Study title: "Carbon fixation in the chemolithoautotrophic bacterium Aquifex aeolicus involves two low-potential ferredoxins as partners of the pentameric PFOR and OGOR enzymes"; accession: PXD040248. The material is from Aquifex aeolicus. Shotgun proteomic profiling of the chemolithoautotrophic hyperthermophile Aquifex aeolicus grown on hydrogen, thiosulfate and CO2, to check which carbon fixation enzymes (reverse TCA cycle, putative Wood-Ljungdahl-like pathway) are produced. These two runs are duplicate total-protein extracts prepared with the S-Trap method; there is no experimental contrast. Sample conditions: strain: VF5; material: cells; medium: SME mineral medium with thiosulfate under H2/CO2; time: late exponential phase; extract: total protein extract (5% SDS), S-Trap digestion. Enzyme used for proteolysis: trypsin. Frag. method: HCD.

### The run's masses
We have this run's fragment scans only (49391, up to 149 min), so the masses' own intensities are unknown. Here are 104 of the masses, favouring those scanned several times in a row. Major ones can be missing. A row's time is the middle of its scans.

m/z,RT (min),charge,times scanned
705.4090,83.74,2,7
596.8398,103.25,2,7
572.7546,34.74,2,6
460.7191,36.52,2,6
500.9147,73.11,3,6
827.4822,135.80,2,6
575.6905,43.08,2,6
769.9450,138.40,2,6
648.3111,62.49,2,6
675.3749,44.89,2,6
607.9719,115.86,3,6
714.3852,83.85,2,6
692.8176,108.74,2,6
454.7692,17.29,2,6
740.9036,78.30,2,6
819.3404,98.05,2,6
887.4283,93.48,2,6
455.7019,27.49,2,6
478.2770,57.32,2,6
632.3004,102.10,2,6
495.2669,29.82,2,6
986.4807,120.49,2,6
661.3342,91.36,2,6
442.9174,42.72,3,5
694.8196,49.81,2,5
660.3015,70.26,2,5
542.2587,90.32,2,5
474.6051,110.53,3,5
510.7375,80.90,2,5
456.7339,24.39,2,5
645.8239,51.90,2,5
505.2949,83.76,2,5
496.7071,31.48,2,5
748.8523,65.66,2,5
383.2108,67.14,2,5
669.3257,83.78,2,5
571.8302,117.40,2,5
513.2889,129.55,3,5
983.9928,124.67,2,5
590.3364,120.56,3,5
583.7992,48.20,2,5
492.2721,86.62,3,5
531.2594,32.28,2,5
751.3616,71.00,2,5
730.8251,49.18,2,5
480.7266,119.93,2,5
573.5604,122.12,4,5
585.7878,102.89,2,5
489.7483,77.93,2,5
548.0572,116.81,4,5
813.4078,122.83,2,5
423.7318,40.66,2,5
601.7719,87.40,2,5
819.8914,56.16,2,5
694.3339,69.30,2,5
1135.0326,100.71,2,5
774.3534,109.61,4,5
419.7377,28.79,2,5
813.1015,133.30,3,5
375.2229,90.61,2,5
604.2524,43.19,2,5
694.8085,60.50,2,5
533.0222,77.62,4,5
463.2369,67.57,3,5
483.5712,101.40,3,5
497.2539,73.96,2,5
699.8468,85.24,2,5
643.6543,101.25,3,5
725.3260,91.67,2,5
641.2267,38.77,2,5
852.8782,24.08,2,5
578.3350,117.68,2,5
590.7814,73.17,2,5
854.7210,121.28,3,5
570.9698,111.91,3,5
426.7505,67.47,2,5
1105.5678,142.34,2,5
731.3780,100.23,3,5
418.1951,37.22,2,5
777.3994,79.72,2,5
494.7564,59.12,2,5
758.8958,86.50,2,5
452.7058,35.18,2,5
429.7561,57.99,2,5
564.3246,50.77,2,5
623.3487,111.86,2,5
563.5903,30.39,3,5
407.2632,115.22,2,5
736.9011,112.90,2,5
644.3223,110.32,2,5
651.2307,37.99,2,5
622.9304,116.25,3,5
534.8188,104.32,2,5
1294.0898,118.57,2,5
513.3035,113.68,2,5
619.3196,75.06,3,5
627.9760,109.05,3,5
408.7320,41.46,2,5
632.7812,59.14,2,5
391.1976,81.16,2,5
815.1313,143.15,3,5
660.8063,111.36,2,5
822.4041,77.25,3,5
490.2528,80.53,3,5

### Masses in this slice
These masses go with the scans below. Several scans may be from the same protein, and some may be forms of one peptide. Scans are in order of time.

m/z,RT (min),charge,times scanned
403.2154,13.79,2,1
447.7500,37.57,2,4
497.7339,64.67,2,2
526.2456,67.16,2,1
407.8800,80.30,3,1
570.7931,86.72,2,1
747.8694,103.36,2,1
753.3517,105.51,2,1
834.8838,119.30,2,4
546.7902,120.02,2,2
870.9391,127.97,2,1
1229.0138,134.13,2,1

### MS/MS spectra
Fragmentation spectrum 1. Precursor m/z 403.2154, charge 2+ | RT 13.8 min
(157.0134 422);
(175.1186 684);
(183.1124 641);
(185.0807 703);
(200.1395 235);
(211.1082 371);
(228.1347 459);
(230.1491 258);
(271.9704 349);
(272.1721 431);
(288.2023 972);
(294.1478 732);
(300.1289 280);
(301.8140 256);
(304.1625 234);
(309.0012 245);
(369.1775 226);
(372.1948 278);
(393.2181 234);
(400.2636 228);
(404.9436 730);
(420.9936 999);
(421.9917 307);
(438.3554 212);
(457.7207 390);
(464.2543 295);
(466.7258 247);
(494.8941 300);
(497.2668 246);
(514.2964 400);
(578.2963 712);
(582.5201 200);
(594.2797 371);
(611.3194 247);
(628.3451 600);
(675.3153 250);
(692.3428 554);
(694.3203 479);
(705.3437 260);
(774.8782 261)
Sequence: LNNAVM[Oxidation]K
ID confidence: firm, 99%
Runners-up: -
Marked peaks:
mz,ion
294.1478,y2+
578.2963,y5+
628.3451,y6-CH4SO+
692.3428,y6+
228.1347,b2+
514.2964,y5-CH4SO+
211.1082,b2-NH3+
464.2543,y4+
300.1289,int(NNA)
230.1491,y2-CH4SO+
675.3153,y6-NH3+
200.1395,a2+
393.2181,y3+

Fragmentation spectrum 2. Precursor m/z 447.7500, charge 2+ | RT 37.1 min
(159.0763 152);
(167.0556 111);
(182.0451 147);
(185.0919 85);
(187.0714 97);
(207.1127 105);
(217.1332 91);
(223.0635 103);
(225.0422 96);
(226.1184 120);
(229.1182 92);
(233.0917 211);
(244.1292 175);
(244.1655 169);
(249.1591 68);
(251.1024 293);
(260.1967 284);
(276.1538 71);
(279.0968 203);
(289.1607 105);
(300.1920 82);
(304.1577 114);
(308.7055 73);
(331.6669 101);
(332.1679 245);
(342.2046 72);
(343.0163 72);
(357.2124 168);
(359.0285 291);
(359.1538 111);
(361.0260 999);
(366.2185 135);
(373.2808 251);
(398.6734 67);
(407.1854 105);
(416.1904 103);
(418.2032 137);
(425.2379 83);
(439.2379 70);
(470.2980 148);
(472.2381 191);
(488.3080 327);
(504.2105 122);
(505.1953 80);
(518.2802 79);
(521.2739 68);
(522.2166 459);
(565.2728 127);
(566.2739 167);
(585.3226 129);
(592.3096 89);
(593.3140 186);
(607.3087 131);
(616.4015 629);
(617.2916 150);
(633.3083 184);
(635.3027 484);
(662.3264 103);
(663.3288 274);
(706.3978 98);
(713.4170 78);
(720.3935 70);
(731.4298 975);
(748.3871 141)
Sequence: no confident match

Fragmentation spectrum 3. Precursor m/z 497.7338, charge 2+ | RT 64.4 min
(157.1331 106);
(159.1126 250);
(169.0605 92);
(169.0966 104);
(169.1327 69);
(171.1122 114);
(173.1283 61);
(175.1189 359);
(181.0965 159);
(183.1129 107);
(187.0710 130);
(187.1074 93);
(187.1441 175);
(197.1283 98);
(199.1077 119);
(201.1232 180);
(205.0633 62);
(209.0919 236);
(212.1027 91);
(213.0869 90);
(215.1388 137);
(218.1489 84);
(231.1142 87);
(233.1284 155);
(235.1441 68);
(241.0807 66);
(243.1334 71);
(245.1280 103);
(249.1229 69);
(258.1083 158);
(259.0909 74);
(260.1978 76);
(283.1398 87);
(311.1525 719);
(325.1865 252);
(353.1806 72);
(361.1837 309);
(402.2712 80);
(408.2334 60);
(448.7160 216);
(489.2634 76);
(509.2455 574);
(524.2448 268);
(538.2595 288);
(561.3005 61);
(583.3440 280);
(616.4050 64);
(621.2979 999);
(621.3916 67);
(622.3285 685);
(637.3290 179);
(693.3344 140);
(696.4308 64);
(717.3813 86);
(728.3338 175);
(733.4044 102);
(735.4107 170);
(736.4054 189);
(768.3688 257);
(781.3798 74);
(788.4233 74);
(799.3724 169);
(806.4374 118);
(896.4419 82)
Sequence: EPFPYGER
ID confidence: firm, 99%
Runners-up: -
Marked peaks:
mz,ion
621.2979,y5+
311.1525,y5++
175.1189,y1+
361.1837,y3+
524.2448,y4+
768.3688,y6+
209.0919,b2-H2O+
199.1077,a2+

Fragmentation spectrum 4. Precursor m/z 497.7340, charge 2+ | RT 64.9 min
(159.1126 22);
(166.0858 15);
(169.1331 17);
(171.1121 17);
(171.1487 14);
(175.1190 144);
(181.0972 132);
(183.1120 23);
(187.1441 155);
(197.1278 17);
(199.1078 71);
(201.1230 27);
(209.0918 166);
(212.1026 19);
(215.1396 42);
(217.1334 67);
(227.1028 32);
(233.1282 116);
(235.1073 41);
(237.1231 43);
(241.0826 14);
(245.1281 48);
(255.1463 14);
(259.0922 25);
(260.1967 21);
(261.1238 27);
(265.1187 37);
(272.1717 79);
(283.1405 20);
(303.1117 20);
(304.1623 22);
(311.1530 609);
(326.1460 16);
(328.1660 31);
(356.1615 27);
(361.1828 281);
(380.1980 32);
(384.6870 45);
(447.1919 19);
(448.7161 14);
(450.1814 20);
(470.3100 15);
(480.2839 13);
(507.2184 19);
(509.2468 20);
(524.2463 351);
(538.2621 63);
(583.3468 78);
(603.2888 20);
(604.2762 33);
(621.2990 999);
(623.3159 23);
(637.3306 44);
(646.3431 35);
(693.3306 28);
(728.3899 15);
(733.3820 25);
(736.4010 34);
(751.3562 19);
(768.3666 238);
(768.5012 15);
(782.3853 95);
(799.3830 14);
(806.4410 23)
The same precursor as scan 3 and at about the same time. The peaks in common include scan 3's y1+, y3+, y4+, y5+, y5++ and y6+.
Sequence: EPFPYGER
ID confidence: firm, 99%
Runners-up: -
Marked peaks:
mz,ion
621.2990,y5+
311.1530,y5++
524.2463,y4+
361.1828,y3+
768.3666,y6+
209.0918,b2-H2O+
175.1190,y1+
233.1282,int(PY-CO)
199.1078,a2+
217.1334,int(PF-CO)
245.1281,int(PF)
384.6870,y6++
604.2762,y5-NH3+
227.1028,b2+
356.1615,b3-H2O+
261.1238,int(PY)
304.1623,y2+
603.2888,y5-H2O+
507.2184,y4-NH3+

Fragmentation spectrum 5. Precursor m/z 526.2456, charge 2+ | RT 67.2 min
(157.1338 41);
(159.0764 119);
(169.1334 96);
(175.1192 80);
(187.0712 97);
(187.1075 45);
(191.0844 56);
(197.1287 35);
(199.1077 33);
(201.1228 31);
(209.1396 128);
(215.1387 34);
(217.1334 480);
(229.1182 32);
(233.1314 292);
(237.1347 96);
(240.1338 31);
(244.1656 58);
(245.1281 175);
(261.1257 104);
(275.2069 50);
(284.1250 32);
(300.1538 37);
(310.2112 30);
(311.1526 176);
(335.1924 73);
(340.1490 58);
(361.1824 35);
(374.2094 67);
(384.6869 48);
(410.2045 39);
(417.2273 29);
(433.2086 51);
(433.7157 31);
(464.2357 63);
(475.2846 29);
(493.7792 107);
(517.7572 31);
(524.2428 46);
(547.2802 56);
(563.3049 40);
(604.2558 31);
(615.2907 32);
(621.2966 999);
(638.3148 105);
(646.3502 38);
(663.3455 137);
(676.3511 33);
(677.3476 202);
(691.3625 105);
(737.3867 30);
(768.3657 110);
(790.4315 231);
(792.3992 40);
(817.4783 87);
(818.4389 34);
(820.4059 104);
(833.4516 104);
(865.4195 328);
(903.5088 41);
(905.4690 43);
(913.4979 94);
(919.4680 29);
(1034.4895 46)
Compared with scan 4, this peptide measures about 57.02 Da heavier. Recurring here: scan 4's y1+, y3+, y4+, y5+, y5++, y6+ and y6++. Moved by the same mass: scan 4's b2+ to 284.1250 (b3+ here).
Sequence: GEPFPYGER
ID confidence: firm, 99%
Runners-up: -
Marked peaks:
mz,ion
621.2966,y5+
865.4195,y7+
311.1526,y5++
159.0764,a2+
768.3657,y6+
187.0712,b2+
175.1192,y1+
433.2086,y7++
384.6869,y6++
524.2428,y4+
361.1824,y3+
284.1250,b3+
Probably mixed in: QEVALDVESEAEKK (3+, m/z 525.60): y2+ 275.2069, y4+ 475.2846, y6+ 691.3625, y7+ 820.4059, y8+ 919.4680

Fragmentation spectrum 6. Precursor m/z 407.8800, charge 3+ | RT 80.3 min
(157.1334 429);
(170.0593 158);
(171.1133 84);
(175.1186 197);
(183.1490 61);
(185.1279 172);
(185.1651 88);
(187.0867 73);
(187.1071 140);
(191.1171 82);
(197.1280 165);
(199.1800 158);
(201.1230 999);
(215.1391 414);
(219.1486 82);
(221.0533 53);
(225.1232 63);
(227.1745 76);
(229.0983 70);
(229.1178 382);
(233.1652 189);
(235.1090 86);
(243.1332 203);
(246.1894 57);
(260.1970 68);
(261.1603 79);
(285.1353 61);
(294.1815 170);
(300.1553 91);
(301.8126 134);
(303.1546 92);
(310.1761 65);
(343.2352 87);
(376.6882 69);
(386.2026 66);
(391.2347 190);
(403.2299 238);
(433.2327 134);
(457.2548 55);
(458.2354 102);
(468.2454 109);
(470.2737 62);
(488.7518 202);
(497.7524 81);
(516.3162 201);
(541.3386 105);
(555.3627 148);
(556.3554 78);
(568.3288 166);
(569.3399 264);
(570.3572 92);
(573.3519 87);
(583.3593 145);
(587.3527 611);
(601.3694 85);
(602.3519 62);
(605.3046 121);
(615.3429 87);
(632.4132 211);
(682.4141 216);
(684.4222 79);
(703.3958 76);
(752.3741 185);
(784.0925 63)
Sequence: GGIELFHGTYK
ID confidence: good, 90%
Runners-up: -
Marked peaks:
mz,ion
488.7518,y8-H2O++
752.3741,y6+
433.2327,y7++
605.3046,y5+
468.2454,y4+
303.1546,y5++
497.7524,y8++
376.6882,y6++
310.1761,y2+

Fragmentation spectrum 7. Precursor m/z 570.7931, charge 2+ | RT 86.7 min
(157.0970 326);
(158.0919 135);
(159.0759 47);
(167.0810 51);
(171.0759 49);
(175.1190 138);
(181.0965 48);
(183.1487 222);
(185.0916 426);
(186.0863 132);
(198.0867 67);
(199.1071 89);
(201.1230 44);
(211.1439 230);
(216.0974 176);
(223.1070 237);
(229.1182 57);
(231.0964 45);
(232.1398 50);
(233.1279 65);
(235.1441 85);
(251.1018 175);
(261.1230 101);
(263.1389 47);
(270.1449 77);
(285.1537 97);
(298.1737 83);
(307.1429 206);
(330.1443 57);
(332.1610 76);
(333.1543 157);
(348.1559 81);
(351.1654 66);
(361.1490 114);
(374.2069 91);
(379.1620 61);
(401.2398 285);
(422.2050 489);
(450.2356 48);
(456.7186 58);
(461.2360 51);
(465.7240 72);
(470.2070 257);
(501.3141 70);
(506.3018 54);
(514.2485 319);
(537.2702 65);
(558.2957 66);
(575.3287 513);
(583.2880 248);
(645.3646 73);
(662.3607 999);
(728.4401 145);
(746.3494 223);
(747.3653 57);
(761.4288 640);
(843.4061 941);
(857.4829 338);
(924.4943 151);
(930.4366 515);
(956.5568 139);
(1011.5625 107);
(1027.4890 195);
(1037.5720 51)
Sequence: LPSPYLYC[Carbamidomethyl]K
ID confidence: firm, 99%
Runners-up: -
Marked peaks:
mz,ion
843.4061,y6+
930.4366,y7+
422.2050,y6++
514.2485,y8++
470.2070,y3+
583.2880,y4+
211.1439,b2+
746.3494,y5+
183.1487,a2+
307.1429,y2+
1027.4890,y8+
374.2069,int(PYL)
298.1737,b3+
348.1559,int(SPY)
465.7240,y7++
558.2957,b5+
537.2702,int(PYLY)
456.7186,y7-H2O++
330.1443,int(SPY-H2O)
461.2360,int(SPYL)

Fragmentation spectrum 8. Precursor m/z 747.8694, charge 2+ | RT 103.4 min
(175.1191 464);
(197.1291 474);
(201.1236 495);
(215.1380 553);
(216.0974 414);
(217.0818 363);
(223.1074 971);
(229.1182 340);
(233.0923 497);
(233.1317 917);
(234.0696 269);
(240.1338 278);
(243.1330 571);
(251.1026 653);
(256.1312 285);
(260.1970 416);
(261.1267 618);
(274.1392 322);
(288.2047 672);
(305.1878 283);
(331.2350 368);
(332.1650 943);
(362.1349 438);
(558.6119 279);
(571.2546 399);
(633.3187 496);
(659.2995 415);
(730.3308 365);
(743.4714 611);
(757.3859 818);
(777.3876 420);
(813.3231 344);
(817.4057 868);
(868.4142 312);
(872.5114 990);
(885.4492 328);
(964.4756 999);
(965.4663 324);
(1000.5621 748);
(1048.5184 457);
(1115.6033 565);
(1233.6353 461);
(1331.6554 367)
Sequence: YSEDGAEAVEIAIK
ID confidence: firm, 99%
Runners-up: -
Marked peaks:
mz,ion
872.5114,y8+
223.1074,a2+
1000.5621,y10+
251.1026,b2+
743.4714,y7+
1115.6033,y11+
233.0923,b2-H2O+
362.1349,b3-H2O+
260.1970,y2+
331.2350,y3+
1331.6554,y13+

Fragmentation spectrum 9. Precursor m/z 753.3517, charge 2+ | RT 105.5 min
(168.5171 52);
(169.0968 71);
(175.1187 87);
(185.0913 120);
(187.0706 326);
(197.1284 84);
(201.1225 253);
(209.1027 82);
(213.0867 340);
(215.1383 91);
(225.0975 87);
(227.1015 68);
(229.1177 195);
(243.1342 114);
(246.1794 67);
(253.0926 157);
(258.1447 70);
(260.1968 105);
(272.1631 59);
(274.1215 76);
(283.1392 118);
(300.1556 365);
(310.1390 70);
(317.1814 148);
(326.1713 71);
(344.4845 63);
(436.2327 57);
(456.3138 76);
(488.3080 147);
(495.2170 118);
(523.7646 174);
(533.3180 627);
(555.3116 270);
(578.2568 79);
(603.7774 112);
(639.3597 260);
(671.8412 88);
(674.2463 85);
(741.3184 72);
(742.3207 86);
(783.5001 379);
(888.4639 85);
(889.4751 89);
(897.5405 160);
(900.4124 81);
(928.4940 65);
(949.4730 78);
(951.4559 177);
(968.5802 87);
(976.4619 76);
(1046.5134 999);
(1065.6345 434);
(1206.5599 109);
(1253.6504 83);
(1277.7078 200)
Sequence: GELC[Carbamidomethyl]PEC[Carbamidomethyl]TADLLK
ID confidence: firm, 99%
Runners-up: -
Marked peaks:
mz,ion
1046.5134,y9+
300.1556,b3+
187.0706,b2+
523.7646,y9++
488.3080,y4+
603.7774,y10++
1206.5599,y10+
260.1968,y2+
674.2463,int(PEC[Carbamidomethyl]TAD)
949.4730,y8+
272.1631,a3+

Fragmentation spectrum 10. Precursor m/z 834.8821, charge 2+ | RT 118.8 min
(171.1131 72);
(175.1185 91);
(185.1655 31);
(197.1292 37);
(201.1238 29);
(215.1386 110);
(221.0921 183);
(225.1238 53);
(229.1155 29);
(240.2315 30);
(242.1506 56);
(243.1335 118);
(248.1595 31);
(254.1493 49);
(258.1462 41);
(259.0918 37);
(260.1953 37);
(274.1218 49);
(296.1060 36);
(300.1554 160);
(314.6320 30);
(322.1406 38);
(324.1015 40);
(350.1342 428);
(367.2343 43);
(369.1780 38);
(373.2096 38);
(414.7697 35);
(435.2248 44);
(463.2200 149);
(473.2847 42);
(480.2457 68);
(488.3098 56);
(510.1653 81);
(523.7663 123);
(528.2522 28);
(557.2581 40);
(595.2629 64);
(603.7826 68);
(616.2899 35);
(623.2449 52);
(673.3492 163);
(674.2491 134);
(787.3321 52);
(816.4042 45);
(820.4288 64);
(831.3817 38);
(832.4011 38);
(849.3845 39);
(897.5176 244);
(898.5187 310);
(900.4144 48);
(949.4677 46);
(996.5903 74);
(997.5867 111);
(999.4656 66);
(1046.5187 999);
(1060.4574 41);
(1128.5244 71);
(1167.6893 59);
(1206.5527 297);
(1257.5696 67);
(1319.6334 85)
Compared with scan 9, this peptide measures about 163.06 Da heavier. The peaks in common include scan 9's y2+, y4+, y8+, y9+, y9++, y10+ and y10++. Shifted by that mass: scan 9's b2+ to 350.1342 (b3+ here), b3+ to 463.2200 (b4+ here).
Sequence: YGELC[Carbamidomethyl]PEC[Carbamidomethyl]TADLLK
ID confidence: firm, 99%
Runners-up: -
Marked peaks:
mz,ion
1046.5187,y9+
350.1342,b3+
1206.5527,y10+
221.0921,b2+
463.2200,b4+
674.2491,int(PEC[Carbamidomethyl]TAD)
523.7663,y9++
1319.6334,y11+
603.7826,y10++
820.4288,y7+
595.2629,y10-NH3++
488.3098,y4+
623.2449,b5+
274.1218,int(LC[Carbamidomethyl])
949.4677,y8+
435.2248,a4+
322.1406,a3+
260.1953,y2+
Probably mixed in: ELGLEEYYPDNVTK (2+, m/z 835.40): b2+ 243.1335, y2+ 248.1595, b3+ 300.1554, y6+ 673.3492, y9+ 1128.5244, y10+ 1257.5696

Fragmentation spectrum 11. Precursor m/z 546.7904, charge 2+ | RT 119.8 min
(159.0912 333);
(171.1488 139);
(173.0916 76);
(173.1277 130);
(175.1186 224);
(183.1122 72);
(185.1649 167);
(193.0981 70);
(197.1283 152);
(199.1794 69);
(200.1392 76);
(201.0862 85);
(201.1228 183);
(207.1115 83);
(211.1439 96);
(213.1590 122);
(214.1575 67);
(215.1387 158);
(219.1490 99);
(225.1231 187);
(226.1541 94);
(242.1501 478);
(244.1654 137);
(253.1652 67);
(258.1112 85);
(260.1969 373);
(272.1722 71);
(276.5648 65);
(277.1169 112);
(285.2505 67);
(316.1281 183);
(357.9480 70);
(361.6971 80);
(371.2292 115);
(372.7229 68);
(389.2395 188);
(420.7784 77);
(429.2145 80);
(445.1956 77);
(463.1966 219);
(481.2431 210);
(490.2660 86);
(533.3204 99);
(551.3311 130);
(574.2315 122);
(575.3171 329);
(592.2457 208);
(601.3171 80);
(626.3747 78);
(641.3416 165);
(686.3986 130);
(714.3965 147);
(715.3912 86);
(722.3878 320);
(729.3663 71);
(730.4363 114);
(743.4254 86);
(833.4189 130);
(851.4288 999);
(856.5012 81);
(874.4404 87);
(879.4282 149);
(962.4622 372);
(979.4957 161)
Sequence: LQEFWELK
ID confidence: firm, 99%
Runners-up: -
Marked peaks:
mz,ion
851.4288,y6+
242.1501,b2+
260.1969,y2+
962.4622,y7-NH3+
159.0912,immonium W
575.3171,y4+
722.3878,y5+
463.1966,int(EFW)
481.2431,y7-H2O++
389.2395,y3+
225.1231,b2-NH3+
316.1281,int(WE)
979.4957,y7+
833.4189,y6-H2O+
371.2292,y3-H2O+
277.1169,int(EF)
361.6971,y5++
429.2145,int(WEL)
214.1575,a2+

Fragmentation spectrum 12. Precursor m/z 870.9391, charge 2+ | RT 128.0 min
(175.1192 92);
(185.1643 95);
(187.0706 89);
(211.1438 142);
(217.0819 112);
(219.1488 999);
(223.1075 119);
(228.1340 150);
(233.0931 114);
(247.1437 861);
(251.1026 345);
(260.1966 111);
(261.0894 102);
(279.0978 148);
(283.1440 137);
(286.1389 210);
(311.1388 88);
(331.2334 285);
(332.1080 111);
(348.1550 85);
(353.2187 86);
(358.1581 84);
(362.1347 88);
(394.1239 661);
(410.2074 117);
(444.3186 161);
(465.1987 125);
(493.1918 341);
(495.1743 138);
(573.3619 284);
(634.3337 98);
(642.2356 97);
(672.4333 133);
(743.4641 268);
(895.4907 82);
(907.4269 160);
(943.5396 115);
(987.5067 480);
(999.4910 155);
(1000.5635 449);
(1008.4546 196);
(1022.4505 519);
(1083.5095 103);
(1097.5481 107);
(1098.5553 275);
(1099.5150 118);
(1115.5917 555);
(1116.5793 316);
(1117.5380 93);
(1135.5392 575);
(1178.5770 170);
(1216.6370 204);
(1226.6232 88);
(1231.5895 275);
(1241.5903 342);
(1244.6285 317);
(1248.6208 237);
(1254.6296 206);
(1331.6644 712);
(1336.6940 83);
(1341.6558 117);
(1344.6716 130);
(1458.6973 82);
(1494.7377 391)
Relative to scan 8, this peptide measures about 246.14 Da heavier. Shared peaks include scan 8's y2+, y3+, y7+, y10+, y11+ and y13+.
Sequence: VFYSEDGAEAVEIAIK
ID confidence: firm, 99%
Runners-up: -
Marked peaks:
mz,ion
219.1488,a2+
247.1437,b2+
1331.6644,y13+
1115.5917,y11+
1000.5635,y10+
1494.7377,y14+
251.1026,int(YS)
1244.6285,y12+
331.2334,y3+
573.3619,y5+
1098.5553,y11-NH3+
743.4641,y7+
444.3186,y4+
495.1743,int(YSED)
283.1440,int(FY-CO)
672.4333,y6+
223.1075,int(YS-CO)
410.2074,b3+
943.5396,y9+
233.0931,int(YS-H2O)
217.0819,int(SE)
260.1966,y2+
332.1080,int(SED)
311.1388,int(FY)
1226.6232,y12-H2O+

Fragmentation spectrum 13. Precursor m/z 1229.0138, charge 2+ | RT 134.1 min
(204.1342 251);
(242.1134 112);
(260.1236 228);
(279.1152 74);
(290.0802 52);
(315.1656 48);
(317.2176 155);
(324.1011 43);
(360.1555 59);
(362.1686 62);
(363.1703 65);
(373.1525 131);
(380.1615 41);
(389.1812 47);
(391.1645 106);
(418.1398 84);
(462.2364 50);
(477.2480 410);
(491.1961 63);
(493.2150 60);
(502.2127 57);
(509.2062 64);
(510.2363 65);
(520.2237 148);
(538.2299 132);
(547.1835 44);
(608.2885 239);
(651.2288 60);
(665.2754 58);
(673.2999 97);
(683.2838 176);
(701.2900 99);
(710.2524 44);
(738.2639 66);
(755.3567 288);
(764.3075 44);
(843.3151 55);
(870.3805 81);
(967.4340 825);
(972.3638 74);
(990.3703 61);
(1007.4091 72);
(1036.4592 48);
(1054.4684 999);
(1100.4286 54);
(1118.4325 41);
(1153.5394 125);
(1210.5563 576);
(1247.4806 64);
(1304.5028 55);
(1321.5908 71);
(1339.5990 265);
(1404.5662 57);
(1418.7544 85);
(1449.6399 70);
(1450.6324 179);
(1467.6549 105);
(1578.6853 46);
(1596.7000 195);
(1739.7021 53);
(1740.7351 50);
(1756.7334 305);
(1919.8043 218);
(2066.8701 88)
Sequence: TGTMFYC[Carbamidomethyl]EQEGVSPDFMC[Carbamidomethyl]LGK
ID confidence: firm, 99%
Runners-up: -
Marked peaks:
mz,ion
1054.4684,y9+
967.4340,y8+
1210.5563,y11+
477.2480,y4+
1756.7334,y15+
755.3567,y6+
1339.5990,y12+
204.1342,y2+
608.2885,y5+
260.1236,b3+
1919.8043,y16+
1596.7000,y14+
1450.6324,y13-NH3+
683.2838,b6-H2O+
317.2176,y3+
520.2237,b5-H2O+
538.2299,b5+
373.1525,b4-H2O+
1153.5394,y10+
242.1134,b3-H2O+
391.1645,b4+
1467.6549,y13+
701.2900,b6+
673.2999,a6+
2066.8701,y17+
418.1398,int(C[Carbamidomethyl]EQ)
870.3805,y7+
279.1152,int(MF)
972.3638,b8-H2O+
1321.5908,y12-H2O+
1449.6399,y13-H2O+
510.2363,a5+
363.1703,a4+
1247.4806,b10+
491.1961,int(PDFM)
990.3703,b8+
651.2288,int(PDFMC[Carbamidomethyl])
360.1555,int(PDF)
1304.5028,b11+
843.3151,b7-H2O+
1100.4286,b9-H2O+
1739.7021,y15-NH3+
290.0802,int(C[Carbamidomethyl]E)
1036.4592,y9-H2O+
1578.6853,y14-H2O+
764.3075,int(PDFMC[Carbamidomethyl]L)
547.1835,int(C[Carbamidomethyl]EQE)
324.1011,int(YC[Carbamidomethyl])
1118.4325,b9+
380.1615,int(TMF)

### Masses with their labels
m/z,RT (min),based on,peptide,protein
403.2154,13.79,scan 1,LNNAVM[Oxidation]K,bioA
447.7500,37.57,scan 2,no label,-
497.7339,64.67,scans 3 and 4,EPFPYGER,bioA
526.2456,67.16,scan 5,GEPFPYGER,bioA
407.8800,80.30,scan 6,GGIELFHGTYK,bioA
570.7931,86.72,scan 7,LPSPYLYC[Carbamidomethyl]K,bioA
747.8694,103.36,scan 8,YSEDGAEAVEIAIK,bioA
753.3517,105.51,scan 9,GELC[Carbamidomethyl]PEC[Carbamidomethyl]TADLLK,bioA
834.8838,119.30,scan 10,YGELC[Carbamidomethyl]PEC[Carbamidomethyl]TADLLK,bioA
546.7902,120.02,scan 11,LQEFWELK,bioA
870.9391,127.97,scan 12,VFYSEDGAEAVEIAIK,bioA
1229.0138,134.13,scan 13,TGTMFYC[Carbamidomethyl]EQEGVSPDFMC[Carbamidomethyl]LGK,bioA

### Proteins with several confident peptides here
- Scans 1, 3, 4, 5, 6, 7, 8, 9, 10, 11, 12 and 13: 11 peptides of Adenosylmethionine-8-amino-7-oxononanoate aminotransferase (bioA, O66557). These scans cover residues 70-76, 112-127, 162-172, 181-189, 192-205, 266-286, 361-368 and 391-399 of its 453 residues.